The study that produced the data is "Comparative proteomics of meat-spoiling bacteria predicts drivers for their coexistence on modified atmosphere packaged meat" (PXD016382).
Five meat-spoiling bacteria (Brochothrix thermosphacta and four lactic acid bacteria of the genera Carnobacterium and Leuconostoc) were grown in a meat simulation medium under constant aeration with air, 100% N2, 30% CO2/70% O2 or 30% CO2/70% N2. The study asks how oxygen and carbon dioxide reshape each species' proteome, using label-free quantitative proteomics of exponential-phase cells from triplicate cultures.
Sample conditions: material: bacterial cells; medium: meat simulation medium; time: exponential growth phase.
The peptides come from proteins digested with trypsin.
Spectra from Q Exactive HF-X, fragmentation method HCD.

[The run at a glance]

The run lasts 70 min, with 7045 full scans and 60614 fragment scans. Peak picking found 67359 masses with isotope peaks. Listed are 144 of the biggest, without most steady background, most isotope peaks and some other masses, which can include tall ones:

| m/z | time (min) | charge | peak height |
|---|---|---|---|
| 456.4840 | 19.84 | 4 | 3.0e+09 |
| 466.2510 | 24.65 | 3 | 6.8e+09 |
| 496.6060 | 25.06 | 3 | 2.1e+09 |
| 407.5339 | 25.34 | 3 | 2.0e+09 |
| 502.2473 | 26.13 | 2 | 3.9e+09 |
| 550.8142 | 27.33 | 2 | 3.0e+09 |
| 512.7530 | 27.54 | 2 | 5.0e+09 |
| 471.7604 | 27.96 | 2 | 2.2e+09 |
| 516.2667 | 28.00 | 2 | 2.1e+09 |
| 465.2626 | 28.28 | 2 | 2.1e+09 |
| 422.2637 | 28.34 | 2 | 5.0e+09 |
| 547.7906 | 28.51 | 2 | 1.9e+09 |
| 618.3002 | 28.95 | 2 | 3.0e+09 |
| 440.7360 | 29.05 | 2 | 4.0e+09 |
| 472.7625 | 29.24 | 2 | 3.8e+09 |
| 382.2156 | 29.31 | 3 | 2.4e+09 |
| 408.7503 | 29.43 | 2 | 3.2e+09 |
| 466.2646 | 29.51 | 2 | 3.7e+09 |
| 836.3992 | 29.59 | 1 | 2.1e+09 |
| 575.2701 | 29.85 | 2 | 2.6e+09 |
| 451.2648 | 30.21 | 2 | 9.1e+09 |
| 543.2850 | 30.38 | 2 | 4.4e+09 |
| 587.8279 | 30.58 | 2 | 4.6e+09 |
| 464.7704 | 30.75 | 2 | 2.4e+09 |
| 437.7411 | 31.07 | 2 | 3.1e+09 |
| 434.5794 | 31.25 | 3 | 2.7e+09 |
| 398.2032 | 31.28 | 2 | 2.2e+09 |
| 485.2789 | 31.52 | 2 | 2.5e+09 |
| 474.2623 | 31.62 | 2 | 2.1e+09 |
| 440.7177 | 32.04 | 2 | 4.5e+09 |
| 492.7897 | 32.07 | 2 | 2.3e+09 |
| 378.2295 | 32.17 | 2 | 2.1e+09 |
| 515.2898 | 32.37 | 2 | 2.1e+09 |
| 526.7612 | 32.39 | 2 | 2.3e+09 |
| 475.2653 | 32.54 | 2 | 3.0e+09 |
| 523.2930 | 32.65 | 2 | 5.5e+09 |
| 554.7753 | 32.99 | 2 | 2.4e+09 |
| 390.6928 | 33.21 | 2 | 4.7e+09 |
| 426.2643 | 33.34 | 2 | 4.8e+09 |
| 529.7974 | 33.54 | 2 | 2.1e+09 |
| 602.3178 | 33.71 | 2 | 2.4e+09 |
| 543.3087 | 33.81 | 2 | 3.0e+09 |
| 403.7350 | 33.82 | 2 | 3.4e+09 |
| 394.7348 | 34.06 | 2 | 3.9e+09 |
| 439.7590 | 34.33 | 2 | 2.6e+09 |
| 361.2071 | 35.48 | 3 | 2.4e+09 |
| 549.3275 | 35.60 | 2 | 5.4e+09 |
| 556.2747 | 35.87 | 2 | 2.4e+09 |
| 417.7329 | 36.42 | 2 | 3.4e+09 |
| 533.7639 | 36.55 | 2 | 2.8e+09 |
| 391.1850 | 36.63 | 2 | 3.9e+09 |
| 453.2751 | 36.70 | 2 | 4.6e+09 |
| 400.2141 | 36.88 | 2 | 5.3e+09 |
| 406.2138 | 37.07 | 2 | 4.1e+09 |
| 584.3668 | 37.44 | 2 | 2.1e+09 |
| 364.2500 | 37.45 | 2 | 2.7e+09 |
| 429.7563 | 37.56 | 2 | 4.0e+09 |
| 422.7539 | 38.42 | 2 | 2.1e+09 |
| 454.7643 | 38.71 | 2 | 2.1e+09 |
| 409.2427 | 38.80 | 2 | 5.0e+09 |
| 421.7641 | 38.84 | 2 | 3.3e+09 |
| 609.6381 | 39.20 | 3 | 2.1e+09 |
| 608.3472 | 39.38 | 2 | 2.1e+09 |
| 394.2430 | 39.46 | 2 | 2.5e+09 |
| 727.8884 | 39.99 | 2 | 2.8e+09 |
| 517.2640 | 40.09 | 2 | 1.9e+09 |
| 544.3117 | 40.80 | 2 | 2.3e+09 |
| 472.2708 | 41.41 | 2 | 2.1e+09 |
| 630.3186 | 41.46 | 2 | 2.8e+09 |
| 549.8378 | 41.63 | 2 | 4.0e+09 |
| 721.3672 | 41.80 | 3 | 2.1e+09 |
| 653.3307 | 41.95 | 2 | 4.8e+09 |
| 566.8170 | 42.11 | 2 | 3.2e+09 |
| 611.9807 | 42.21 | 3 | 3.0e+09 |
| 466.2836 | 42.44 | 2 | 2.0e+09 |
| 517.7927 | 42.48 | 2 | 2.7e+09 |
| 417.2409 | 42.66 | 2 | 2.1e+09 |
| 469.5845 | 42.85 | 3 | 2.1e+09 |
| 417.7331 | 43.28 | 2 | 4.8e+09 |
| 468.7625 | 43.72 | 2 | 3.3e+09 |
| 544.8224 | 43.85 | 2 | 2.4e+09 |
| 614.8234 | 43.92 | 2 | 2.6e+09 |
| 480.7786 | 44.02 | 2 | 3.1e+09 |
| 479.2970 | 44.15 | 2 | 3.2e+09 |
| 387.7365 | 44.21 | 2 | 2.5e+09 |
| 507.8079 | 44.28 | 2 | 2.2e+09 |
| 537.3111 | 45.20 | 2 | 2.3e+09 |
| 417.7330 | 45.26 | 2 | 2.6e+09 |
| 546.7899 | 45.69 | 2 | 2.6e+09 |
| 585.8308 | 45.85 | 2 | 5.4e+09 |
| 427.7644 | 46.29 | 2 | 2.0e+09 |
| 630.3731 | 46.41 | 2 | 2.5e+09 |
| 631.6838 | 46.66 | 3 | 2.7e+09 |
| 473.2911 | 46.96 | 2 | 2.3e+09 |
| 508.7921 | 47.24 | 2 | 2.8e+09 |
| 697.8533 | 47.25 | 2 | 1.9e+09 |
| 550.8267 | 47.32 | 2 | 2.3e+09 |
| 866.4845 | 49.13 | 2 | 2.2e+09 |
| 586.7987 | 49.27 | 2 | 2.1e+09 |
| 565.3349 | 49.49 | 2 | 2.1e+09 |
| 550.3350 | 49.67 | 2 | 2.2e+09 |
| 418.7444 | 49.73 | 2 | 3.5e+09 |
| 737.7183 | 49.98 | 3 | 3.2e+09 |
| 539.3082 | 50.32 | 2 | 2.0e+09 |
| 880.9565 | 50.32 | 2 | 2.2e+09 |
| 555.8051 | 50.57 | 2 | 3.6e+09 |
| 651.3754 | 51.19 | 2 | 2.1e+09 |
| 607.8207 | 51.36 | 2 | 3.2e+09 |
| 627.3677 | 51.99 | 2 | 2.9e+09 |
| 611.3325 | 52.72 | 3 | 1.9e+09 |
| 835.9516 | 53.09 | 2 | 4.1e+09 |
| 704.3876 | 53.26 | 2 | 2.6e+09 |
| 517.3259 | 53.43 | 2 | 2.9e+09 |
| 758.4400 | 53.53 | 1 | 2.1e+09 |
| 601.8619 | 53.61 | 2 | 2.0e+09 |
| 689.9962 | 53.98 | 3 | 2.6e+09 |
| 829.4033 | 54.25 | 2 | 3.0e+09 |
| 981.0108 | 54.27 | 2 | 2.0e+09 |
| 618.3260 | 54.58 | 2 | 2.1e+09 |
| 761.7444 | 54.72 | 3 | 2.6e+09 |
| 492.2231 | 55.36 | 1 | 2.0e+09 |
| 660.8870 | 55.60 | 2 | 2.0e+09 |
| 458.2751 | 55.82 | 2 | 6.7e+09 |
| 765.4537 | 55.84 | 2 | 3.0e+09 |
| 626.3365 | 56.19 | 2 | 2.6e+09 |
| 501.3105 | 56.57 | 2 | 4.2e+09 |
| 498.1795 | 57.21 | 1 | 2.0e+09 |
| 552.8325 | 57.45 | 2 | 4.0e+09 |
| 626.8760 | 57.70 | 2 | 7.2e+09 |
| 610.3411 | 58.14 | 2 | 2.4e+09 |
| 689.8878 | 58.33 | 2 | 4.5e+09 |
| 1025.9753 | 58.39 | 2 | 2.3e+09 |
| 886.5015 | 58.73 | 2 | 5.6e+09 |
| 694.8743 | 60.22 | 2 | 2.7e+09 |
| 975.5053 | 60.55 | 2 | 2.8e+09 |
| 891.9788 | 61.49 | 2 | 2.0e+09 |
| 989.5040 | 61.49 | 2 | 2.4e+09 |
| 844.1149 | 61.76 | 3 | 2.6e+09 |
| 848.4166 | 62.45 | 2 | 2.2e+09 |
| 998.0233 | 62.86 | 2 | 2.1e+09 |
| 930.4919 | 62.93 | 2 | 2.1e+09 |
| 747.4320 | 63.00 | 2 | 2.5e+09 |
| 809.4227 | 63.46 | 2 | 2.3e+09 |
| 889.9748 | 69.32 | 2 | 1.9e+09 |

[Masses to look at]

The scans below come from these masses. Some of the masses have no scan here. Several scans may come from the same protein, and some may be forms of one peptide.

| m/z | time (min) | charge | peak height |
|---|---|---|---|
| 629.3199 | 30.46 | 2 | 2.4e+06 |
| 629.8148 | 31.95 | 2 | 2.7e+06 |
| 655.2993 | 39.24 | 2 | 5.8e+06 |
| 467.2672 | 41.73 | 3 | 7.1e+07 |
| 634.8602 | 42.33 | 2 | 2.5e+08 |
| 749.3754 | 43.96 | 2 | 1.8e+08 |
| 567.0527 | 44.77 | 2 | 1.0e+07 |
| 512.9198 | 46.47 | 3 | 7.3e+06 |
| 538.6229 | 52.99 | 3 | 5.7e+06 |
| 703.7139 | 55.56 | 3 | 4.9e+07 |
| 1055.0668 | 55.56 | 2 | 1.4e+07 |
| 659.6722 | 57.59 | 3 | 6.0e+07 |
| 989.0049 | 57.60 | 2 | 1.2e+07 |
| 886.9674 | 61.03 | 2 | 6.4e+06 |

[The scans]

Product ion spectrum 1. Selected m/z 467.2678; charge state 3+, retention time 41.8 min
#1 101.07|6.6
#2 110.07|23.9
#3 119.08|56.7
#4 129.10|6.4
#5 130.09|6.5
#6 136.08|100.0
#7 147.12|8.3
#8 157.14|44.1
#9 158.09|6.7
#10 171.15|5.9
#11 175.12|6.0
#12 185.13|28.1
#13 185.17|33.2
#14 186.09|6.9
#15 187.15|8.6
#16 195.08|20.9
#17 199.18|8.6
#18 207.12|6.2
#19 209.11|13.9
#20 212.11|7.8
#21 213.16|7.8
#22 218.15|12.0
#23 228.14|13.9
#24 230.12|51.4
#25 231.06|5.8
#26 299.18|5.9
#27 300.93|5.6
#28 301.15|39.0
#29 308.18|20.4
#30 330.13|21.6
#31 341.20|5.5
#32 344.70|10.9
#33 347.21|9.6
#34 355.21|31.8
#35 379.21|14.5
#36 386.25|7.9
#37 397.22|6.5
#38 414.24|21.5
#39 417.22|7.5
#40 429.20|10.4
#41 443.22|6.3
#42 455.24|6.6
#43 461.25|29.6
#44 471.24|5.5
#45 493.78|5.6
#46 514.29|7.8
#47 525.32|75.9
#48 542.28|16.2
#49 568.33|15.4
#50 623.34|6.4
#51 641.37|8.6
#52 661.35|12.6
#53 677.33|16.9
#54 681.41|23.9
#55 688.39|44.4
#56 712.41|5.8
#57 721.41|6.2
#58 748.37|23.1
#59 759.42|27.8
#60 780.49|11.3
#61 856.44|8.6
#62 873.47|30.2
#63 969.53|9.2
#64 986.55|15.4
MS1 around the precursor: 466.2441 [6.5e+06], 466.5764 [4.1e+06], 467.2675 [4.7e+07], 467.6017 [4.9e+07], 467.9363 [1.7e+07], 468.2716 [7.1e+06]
What each peak is:
* 147.12 = y1 +K
* 218.15 = y2 +A
* 355.21 = y3 +H
* 525.32 = y5 +GL
* 688.39 = y6 +Y
* 344.70 = y6++
* 759.42 = y7 +A
* 873.47 = y8 +N
* 986.55 = y9 +L
* 493.78 = y9++
* 230.12 = b2 +TQ
* 301.15 = b3 +A
* 414.24 = b4 +I
* 641.37 = b6 +LN
* 712.41 = b7 +A
* 129.10 = y1-H2O
* 130.09 = y1-NH3
* 856.44 = y8-NH3
* 969.53 = y9-NH3
* 212.11 = b2-H2O
* 397.22 = b4-NH3
* 386.25 = a4
* 157.14 = internal AI-CO
* 158.09 = internal NA-CO
* 185.13 = internal AI
* 186.09 = internal NA
* 209.11 = internal HA
* 228.14 = internal LN
* 299.18 = internal LNA
* 308.18 = internal GLH
* 379.21 = internal GLHA
* 471.24 = internal YGLH
* 101.07 = immonium Q
* 110.07 = immonium H
* 136.08 = immonium Y
Peptide call: TQAILNAYGLHAK, near certain

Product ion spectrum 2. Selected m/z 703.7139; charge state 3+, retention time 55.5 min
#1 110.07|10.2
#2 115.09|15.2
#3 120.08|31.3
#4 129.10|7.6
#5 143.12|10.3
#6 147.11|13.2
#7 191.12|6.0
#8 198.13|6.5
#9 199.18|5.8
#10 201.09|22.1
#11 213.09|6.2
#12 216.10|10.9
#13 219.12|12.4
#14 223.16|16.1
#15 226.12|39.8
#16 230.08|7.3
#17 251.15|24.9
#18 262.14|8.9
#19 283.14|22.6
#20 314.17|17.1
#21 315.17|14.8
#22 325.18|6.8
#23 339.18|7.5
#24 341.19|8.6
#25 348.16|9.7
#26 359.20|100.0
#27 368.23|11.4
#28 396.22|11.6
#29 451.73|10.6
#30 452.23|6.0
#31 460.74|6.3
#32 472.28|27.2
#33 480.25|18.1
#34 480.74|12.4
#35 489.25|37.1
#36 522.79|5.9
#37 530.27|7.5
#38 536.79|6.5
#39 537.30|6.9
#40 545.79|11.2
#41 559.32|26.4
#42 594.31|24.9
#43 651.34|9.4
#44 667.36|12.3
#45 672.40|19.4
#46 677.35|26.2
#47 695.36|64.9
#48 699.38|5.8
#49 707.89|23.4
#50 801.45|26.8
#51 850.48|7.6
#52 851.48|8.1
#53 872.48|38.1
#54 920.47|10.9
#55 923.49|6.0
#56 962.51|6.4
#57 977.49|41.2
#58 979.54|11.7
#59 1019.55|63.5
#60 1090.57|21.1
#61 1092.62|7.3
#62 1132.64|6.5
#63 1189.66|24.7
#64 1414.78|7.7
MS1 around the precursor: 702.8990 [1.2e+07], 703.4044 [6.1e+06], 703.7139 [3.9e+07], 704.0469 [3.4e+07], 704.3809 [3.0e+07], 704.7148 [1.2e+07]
What each peak is:
* 147.11 = y1 +K
* 262.14 = y2 +D
* 359.20 = y3 +P
* 472.28 = y4 +L
* 559.32 = y5 +S
* 672.40 = y6 +I
* 801.45 = y7 +E
* 872.48 = y8 +A
* 1019.55 = y9 +F
* 1132.64 = y10 +I
* 1189.66 = y11 +G
* 1414.78 = y13 +PQ
* 707.89 = y13++
* 251.15 = b2 +HI
* 594.31 = b6
* 695.36 = b7 +T
* 920.47 = b9 +PQ
* 460.74 = b9++
* 977.49 = b10 +G
* 489.25 = b10++
* 1090.57 = b11 +I
* 545.79 = b11++
* 129.10 = y1-H2O
* 341.19 = y3-H2O
* 699.38 = y13-NH3++
* 677.35 = b7-H2O
* 339.18 = b7-H2O++
* 451.73 = b9-H2O++
* 452.23 = b9-NH3++
* 480.74 = b10-NH3++
* 536.79 = b11-H2O++
* 223.16 = a2
* 667.36 = a7
* 191.12 = internal FA-CO
* 198.13 = internal PQ-CO
* 201.09 = internal AE
* 213.09 = internal PD
* 216.10 = internal TN
* 219.12 = internal FA
* 226.12 = internal PQ
* 283.14 = internal PQG
* 314.17 = internal AEI
* 348.16 = internal FAE
* 110.07 = immonium H
* 120.08 = immonium F
Peptide call: HIAGTNTPQGIFAEISLPDK, near certain

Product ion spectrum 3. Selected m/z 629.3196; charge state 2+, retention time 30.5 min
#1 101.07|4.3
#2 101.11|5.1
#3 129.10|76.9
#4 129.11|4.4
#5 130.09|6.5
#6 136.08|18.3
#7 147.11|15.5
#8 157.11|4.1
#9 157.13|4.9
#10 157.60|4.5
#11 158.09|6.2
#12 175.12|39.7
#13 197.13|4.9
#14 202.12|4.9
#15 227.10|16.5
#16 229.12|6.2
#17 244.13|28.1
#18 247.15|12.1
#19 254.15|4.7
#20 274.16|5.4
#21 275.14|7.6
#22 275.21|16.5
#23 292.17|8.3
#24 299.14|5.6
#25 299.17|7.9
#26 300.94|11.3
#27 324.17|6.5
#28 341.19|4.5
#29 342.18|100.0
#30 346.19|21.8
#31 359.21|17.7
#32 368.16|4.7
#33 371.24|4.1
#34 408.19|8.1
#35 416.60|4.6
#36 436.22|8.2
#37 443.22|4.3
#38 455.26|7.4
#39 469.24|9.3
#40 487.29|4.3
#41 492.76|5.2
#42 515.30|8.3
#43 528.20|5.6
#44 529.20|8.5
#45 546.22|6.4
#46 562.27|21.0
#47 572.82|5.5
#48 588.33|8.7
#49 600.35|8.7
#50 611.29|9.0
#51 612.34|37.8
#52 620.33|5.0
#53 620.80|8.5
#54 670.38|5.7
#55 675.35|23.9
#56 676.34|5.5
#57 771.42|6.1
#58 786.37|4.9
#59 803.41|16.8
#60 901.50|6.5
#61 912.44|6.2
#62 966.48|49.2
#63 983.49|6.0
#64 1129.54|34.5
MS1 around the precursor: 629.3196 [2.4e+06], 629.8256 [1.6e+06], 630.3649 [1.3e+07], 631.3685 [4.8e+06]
What each peak is:
* 175.12 = y1 +R
* 346.19 = y3 +NG
* 562.27 = y5 +TD
* 675.35 = y6 +L
* 803.41 = y7 +Q
* 966.48 = y8 +Y
* 1129.54 = y9 +Y
* 292.17 = b2 +KY
* 157.11 = y1-H2O
* 158.09 = y1-NH3
* 274.16 = b2-H2O
* 275.14 = b2-NH3
* 101.11 = a1
* 620.80 = p-NH3++
* 101.07 = immonium Q
* 129.11 = immonium R
* 136.08 = immonium Y
Peptide call: KYYQLTDNGR, very likely

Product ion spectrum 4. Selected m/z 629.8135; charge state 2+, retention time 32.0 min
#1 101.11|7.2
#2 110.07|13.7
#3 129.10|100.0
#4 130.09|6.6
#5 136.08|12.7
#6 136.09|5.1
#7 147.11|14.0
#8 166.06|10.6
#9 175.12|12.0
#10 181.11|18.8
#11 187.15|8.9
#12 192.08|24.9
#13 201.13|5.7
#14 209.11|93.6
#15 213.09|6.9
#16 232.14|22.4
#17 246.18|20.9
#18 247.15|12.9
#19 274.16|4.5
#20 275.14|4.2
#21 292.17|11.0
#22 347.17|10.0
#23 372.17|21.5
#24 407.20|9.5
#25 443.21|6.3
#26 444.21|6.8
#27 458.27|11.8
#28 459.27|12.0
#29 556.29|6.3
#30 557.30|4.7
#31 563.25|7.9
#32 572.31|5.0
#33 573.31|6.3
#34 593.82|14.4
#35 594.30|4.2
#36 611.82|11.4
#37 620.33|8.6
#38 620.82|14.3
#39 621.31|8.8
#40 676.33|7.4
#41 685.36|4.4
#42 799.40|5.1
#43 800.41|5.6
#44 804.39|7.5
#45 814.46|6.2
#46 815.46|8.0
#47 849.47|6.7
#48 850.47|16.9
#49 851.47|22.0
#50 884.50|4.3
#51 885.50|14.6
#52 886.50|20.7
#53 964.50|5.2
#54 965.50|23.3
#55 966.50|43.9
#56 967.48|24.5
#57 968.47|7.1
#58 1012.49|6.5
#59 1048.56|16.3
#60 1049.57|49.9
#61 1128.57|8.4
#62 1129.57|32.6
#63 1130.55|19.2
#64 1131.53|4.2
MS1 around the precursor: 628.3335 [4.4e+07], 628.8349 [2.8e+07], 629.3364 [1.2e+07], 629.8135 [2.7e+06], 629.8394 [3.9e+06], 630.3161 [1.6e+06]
Compared with scan 3, this peptide measures about 0.99 Da heavier. Recurring here: scan 3's b2 and y1. Shifted by that mass: scan 3's y3 to 347.17, y5 to 563.25, y6 to 676.33, y7 to 804.39.
What each peak is:
* 175.12 = y1 +R
* 232.14 = y2 +G
* 347.17 = y3 +N(+0.98)
* 563.25 = y5 +TD
* 676.33 = y6 +L
* 804.39 = y7 +Q
* 292.17 = b2 +KY
* 274.16 = b2-H2O
* 275.14 = b2-NH3
* 101.11 = a1
* 136.08 = immonium Y
Peptide call: KYYQLTDN(+0.98)GR, very likely

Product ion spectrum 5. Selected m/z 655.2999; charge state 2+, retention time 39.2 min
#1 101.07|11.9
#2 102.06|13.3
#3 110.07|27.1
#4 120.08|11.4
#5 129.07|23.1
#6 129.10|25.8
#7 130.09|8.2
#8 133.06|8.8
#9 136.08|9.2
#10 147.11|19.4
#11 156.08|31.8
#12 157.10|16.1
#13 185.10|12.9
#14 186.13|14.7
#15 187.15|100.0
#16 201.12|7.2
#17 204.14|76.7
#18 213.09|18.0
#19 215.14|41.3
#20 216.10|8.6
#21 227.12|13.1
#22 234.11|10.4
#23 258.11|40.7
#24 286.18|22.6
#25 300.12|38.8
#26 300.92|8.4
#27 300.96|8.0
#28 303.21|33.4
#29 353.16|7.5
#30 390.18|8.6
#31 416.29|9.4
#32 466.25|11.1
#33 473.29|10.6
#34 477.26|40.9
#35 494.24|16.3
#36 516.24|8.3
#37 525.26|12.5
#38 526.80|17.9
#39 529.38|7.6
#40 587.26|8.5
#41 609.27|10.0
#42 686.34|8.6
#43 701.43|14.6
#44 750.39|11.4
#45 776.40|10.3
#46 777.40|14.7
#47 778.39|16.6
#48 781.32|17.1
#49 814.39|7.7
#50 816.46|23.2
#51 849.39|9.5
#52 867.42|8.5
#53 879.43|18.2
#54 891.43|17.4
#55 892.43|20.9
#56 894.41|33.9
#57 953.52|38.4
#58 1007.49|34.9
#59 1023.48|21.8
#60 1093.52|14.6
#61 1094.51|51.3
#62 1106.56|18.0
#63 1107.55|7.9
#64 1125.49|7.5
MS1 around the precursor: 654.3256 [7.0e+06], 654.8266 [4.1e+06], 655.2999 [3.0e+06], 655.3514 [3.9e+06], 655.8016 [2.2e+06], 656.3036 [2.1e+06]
What each peak is:
* 156.08 = y1 +H
* 227.12 = y2 +A
* 390.18 = y3 +Y
* 778.39 = y7
* 879.43 = y8 +T
* 1125.49 = y10 +DM
* 185.10 = b2 +SP
* 300.12 = b3 +D
* 157.10 = a2
* 110.07 = immonium H
* 136.08 = immonium Y
Peptide call: SPDMTSTSLYAH, very likely

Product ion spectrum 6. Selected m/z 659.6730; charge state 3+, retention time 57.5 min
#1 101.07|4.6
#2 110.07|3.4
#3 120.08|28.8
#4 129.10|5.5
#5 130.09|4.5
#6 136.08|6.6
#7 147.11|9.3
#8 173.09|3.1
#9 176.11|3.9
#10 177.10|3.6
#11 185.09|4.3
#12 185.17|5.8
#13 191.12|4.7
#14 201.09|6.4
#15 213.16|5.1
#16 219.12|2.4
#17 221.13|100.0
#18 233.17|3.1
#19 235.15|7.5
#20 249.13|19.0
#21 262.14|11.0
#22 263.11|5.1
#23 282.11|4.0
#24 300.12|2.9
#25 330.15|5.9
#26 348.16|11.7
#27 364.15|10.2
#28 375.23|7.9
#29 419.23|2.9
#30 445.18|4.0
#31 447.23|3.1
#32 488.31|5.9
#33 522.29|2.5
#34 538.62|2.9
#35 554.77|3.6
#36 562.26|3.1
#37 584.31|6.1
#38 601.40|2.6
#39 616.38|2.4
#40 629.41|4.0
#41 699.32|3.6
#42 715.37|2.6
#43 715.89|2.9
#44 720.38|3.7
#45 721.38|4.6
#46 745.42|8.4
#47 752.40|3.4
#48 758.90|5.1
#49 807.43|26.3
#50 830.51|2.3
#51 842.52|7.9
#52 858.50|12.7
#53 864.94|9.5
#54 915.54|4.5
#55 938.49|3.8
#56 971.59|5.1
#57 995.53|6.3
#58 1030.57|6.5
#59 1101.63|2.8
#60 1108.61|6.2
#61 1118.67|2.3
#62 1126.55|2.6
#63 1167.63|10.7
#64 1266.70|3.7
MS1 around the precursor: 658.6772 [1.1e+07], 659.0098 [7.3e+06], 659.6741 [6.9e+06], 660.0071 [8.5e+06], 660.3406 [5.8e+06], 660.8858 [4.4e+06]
What each peak is:
* 147.11 = y1 +K
* 262.14 = y2 +D
* 375.23 = y3 +L
* 488.31 = y4 +L
* 601.40 = y5 +L
* 915.54 = y8 +GAW
* 1030.57 = y9 +D
* 1167.63 = y10 +H
* 584.31 = y10++
* 1266.70 = y11 +V
* 758.90 = y13++ +SY
* 807.43 = y14++ +P
* 538.62 = y14+++
* 864.94 = y15++ +D
* 249.13 = b2 +TF
* 364.15 = b3 +D
* 129.10 = y1-H2O
* 130.09 = y1-NH3
* 221.13 = a2
* 185.09 = internal PS
* 263.11 = internal FD
* 282.11 = internal DPS-H2O
* 300.12 = internal DPS
* 330.15 = internal PSY-H2O
* 348.16 = internal PSY
* 447.23 = internal PSYV
* 699.32 = internal PSYVHD
* 110.07 = immonium H
* 120.08 = immonium F
* 136.08 = immonium Y
Peptide call: TFDPSYVHDGAWLLLDK, near certain

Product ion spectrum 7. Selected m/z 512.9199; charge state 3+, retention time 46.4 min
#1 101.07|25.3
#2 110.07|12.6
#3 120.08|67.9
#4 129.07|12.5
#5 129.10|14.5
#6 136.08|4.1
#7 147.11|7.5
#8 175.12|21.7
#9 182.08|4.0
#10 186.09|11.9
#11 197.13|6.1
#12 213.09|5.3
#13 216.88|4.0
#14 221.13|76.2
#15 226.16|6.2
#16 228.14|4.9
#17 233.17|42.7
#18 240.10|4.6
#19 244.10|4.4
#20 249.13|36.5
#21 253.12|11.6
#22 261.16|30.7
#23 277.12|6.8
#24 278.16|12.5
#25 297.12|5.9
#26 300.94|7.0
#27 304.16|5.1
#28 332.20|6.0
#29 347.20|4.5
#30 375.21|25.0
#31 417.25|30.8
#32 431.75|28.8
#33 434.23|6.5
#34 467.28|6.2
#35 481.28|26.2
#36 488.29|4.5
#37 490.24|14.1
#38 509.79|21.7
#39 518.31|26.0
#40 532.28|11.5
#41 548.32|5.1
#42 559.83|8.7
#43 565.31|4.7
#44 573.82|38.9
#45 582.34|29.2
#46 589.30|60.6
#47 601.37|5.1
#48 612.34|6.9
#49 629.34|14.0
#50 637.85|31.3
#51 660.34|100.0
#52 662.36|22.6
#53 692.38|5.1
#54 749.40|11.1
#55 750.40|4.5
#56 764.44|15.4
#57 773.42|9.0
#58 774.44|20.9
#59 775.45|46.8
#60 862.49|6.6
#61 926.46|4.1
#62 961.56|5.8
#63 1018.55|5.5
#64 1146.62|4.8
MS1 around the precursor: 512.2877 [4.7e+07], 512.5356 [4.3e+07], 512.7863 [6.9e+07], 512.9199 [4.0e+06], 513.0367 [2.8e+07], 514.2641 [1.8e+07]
What each peak is: no ion series assigned
Peptide call: no confident match

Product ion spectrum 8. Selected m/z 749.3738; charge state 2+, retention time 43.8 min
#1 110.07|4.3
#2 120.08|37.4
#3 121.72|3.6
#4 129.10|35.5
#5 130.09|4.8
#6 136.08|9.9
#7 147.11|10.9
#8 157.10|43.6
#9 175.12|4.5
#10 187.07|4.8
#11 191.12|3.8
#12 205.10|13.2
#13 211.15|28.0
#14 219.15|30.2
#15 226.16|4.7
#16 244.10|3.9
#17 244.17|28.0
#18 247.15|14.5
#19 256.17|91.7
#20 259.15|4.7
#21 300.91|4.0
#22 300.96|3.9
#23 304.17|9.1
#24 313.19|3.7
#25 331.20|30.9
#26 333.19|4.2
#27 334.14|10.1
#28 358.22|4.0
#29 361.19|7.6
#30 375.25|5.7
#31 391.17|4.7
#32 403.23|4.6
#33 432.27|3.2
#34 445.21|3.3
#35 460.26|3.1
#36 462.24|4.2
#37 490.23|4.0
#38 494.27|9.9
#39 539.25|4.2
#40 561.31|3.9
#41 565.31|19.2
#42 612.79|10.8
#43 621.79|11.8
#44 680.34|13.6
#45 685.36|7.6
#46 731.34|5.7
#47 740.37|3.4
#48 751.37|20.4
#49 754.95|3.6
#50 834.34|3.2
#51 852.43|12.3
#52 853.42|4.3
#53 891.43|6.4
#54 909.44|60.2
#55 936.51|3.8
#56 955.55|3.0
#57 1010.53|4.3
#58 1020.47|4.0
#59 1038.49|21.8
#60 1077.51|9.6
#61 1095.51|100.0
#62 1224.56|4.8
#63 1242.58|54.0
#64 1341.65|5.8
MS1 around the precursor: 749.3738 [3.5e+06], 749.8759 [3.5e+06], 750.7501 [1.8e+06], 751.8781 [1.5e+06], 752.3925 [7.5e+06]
What each peak is:
* 147.11 = y1 +K
* 244.17 = y2 +P
* 331.20 = y3 +S
* 494.27 = y4 +Y
* 565.31 = y5 +A
* 680.34 = y6 +D
* 751.37 = y7 +A
* 852.43 = y8 +T
* 909.44 = y9 +G
* 1038.49 = y10 +E
* 1095.51 = y11 +G
* 1242.58 = y12 +F
* 621.79 = y12++
* 1341.65 = y13 +V
* 157.10 = b2 +GV
* 256.17 = b3 +V
* 460.26 = b5 +FG
* 130.09 = y1-NH3
* 226.16 = y2-H2O
* 313.19 = y3-H2O
* 891.43 = y9-H2O
* 1020.47 = y10-H2O
* 1077.51 = y11-H2O
* 539.25 = y11-H2O++
* 1224.56 = y12-H2O
* 612.79 = y12-H2O++
* 129.10 = a2
* 432.27 = a5
* 740.37 = p-H2O++
* 187.07 = internal GE
* 205.10 = internal FG
* 219.15 = internal VF-CO
* 244.10 = internal GEG
* 247.15 = internal VF
* 304.17 = internal VFG
* 334.14 = internal FGE
* 391.17 = internal FGEG
* 120.08 = immonium F
* 136.08 = immonium Y
Peptide call: GVVFGEGTADAYSPK, near certain

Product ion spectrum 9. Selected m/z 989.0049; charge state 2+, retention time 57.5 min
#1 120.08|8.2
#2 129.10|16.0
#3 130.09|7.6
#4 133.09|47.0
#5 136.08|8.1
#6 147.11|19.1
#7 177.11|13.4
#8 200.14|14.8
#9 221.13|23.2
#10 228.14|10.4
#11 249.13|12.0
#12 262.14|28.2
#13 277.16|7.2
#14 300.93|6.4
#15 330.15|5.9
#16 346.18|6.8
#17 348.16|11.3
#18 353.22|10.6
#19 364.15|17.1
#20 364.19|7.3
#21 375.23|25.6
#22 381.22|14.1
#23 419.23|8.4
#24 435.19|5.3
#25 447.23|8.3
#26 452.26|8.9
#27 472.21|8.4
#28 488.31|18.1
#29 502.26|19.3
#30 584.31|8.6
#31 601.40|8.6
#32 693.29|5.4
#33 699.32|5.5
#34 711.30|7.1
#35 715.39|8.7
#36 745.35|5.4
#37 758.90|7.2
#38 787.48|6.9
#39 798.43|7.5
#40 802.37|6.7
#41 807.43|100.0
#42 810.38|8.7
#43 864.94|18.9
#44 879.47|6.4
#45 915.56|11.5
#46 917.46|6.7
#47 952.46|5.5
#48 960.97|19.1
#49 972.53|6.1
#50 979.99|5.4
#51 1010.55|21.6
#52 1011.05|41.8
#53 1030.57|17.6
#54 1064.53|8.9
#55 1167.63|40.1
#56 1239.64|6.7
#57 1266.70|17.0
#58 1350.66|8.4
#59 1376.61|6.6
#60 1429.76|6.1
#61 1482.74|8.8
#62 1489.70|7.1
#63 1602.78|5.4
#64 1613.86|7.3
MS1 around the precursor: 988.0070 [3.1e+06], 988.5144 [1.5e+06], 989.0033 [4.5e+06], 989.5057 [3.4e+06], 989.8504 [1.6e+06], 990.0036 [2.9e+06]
The same neutral mass as scan 6, at another charge and at about the same time. Recurring here: scan 6's y4, y5, y9, y10, y11, y13++, y14++ and y15++.
What each peak is:
* 147.11 = y1 +K
* 262.14 = y2 +D
* 375.23 = y3 +L
* 488.31 = y4 +L
* 601.40 = y5 +L
* 787.48 = y6 +W
* 1030.57 = y9 +DGA
* 1167.63 = y10 +H
* 1266.70 = y11 +V
* 1429.76 = y12 +Y
* 715.39 = y12++
* 758.90 = y13++ +S
* 1613.86 = y14 +P
* 807.43 = y14++
* 864.94 = y15++ +D
* 249.13 = b2 +TF
* 364.15 = b3 +D
* 711.30 = b6 +PSY
* 810.38 = b7 +V
* 1376.61 = b12
* 1489.70 = b13 +L
* 745.35 = b13++
* 1602.78 = b14 +L
* 129.10 = y1-H2O
* 130.09 = y1-NH3
* 798.43 = y14-H2O++
* 693.29 = b6-H2O
* 221.13 = a2
* 979.99 = p-H2O++
* 330.15 = internal PSY-H2O
* 348.16 = internal PSY
* 447.23 = internal PSYV
* 699.32 = internal PSYVHD
* 120.08 = immonium F
* 136.08 = immonium Y
Peptide call: TFDPSYVHDGAWLLLDK, near certain

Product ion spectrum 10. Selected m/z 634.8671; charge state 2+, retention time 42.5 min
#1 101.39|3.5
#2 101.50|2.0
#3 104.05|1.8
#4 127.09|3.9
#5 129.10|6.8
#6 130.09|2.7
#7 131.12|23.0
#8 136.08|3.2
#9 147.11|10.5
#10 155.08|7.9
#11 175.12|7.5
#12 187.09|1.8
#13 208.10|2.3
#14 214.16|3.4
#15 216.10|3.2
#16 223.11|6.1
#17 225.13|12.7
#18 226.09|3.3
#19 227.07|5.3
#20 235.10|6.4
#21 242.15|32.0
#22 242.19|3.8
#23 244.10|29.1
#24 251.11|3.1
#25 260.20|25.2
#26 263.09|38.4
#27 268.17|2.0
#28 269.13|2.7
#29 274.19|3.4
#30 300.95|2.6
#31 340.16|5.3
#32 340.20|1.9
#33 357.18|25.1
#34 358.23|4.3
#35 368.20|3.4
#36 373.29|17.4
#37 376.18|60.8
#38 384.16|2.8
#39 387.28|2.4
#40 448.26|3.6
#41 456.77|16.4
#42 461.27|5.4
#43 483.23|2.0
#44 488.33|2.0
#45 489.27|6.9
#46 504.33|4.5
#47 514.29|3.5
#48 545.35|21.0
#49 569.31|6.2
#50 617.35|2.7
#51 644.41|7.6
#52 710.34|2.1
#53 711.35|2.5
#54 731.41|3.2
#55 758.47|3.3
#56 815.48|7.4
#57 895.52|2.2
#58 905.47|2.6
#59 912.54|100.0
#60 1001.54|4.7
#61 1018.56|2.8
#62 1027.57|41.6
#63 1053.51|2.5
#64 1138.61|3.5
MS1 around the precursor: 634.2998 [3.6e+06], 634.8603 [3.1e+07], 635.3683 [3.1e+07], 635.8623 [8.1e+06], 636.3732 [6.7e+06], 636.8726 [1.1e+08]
What each peak is:
* 175.12 = y1 +R
* 274.19 = y2 +V
* 387.28 = y3 +L
* 488.33 = y4 +T
* 545.35 = y5 +G
* 644.41 = y6 +V
* 758.47 = y7 +N
* 815.48 = y8 +G
* 912.54 = y9 +P
* 456.77 = y9++
* 1027.57 = y10 +D
* 514.29 = y10++
* 242.15 = b2 +IQ
* 357.18 = b3 +D
* 448.26 = y9-NH3++
* 569.31 = y11-H2O++
* 225.13 = b2-NH3
* 340.16 = b3-NH3
* 214.16 = a2
* 127.09 = internal PG-CO
* 155.08 = internal PG
* 216.10 = internal QD-CO
* 244.10 = internal QD
* 269.13 = internal PGN
* 368.20 = internal PGNV
* 384.16 = internal DPGN
Peptide call: IQDPGNVGTLVR, very likely

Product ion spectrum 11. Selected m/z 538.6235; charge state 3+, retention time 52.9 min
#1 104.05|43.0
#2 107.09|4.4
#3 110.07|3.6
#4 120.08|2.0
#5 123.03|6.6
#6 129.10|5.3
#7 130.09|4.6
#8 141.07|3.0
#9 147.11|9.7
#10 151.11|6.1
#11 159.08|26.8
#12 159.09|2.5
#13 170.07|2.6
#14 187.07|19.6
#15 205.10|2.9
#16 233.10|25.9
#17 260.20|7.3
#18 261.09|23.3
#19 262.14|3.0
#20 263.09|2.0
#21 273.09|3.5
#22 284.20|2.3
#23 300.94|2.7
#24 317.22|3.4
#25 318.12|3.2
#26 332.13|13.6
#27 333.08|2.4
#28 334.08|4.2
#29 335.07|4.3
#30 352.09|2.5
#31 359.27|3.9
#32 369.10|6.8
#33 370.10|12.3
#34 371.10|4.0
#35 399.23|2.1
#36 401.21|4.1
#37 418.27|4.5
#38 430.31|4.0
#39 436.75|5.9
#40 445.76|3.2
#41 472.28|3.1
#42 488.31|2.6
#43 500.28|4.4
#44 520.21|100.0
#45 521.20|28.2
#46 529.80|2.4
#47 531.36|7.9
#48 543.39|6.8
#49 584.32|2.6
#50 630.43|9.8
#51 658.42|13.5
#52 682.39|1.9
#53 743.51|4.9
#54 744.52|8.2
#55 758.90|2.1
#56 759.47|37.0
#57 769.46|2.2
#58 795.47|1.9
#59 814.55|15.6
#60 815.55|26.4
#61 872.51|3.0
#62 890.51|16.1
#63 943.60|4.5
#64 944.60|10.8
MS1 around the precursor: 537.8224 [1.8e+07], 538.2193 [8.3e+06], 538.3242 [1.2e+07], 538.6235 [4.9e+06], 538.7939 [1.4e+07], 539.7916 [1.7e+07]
Against scan 9, this peptide measures about 363.15 Da lighter. Shared peaks include that scan's y1, y2, y4 and y13++.
What each peak is:
* 147.11 = y1 +K
* 262.14 = y2 +D
* 488.31 = y4 +LL
* 584.32 = y10++
* 758.90 = y13++ +SYV
* 129.10 = y1-H2O
* 130.09 = y1-NH3
* 110.07 = immonium H
* 159.09 = immonium W
Peptide call: PSYVHDGAWLLLDK, toss-up

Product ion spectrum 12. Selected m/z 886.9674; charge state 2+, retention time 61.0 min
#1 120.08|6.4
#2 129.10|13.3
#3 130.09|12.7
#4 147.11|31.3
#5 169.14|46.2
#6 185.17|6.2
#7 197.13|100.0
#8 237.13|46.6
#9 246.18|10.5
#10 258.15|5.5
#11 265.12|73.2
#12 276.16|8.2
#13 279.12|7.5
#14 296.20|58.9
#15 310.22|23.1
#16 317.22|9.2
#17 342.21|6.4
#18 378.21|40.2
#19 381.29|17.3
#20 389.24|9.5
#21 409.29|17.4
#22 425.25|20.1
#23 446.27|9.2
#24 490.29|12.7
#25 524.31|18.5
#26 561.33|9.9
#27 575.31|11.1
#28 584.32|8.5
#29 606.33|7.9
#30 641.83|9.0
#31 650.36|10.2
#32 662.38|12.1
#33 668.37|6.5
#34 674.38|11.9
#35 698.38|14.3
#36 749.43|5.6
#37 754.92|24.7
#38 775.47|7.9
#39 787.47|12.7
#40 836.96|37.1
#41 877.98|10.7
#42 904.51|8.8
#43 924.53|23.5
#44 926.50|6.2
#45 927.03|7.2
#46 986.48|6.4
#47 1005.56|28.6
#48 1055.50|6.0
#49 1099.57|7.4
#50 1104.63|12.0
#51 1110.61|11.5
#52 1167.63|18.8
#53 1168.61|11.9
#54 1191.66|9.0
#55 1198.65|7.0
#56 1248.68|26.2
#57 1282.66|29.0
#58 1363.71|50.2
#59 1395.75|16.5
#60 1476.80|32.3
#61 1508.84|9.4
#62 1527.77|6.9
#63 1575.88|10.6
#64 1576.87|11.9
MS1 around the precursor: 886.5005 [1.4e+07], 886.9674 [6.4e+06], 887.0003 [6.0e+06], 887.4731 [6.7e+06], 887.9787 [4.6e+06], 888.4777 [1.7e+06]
What each peak is:
* 147.11 = y1 +K
* 246.18 = y2 +V
* 317.22 = y3 +A
* 446.27 = y4 +E
* 575.31 = y5 +E
* 674.38 = y6 +V
* 787.47 = y7 +L
* 924.53 = y8 +H
* 1110.61 = y9 +W
* 1167.63 = y10 +G
* 584.32 = y10++
* 1282.66 = y11 +D
* 641.83 = y11++
* 1395.75 = y12 +L
* 698.38 = y12++
* 1508.84 = y13 +L
* 754.92 = y13++
* 265.12 = b2 +TY
* 378.21 = b3 +L
* 986.48 = b8
* 1099.57 = b9 +L
* 1198.65 = b10 +V
* 1527.77 = b13 +EEA
* 129.10 = y1-H2O
* 130.09 = y1-NH3
* 237.13 = a2
* 877.98 = p-H2O++
* 342.21 = internal LLD
Peptide call: TYLLDGWHLVEEAVK, very likely

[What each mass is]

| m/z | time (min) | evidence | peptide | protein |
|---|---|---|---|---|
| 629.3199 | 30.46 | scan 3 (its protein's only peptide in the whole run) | KYYQLTDNGR | PadR family transcriptional regulator (A0A9Q3SZD5) (rests on one peptide) |
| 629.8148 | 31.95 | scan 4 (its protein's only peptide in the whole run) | KYYQLTDN(+0.98)GR | PadR family transcriptional regulator (A0A9Q3SZD5) (rests on one peptide) |
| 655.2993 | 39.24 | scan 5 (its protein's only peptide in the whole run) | SPDMTSTSLYAH | Integral membrane protein (A0A9Q3SY54) (rests on one peptide) |
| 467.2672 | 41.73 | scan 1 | TQAILNAYGLHAK | rsmA |
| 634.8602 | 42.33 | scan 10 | IQDPGNVGTLVR | FIG011178: rRNA methylase (A0A9Q3SW16) |
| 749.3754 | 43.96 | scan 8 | GVVFGEGTADAYSPK | FIG011178: rRNA methylase (A0A9Q3SW16) |
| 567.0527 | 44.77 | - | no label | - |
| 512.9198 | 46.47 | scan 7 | no label | - |
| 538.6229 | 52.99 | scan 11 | PSYVHDGAWLLLDK (uncertain) | FIG011178: rRNA methylase (A0A9Q3SW16), if the peptide is right |
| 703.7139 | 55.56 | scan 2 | HIAGTNTPQGIFAEISLPDK | FIG011178: rRNA methylase (A0A9Q3SW16) |
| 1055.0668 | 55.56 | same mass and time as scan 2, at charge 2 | HIAGTNTPQGIFAEISLPDK | FIG011178: rRNA methylase (A0A9Q3SW16) |
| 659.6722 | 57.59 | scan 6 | TFDPSYVHDGAWLLLDK | FIG011178: rRNA methylase (A0A9Q3SW16) |
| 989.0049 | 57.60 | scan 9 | TFDPSYVHDGAWLLLDK | FIG011178: rRNA methylase (A0A9Q3SW16) |
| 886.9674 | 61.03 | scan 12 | TYLLDGWHLVEEAVK | FIG011178: rRNA methylase (A0A9Q3SW16) |

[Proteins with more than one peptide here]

- Scans 2, 6, 8, 9, 10 and 12: 5 peptides of FIG011178: rRNA methylase (C122C_1000, A0A9Q3SW16). These scans cover residues 29-43, 81-129 and 138-152 of its 257 residues. Scan 11 may belong here too.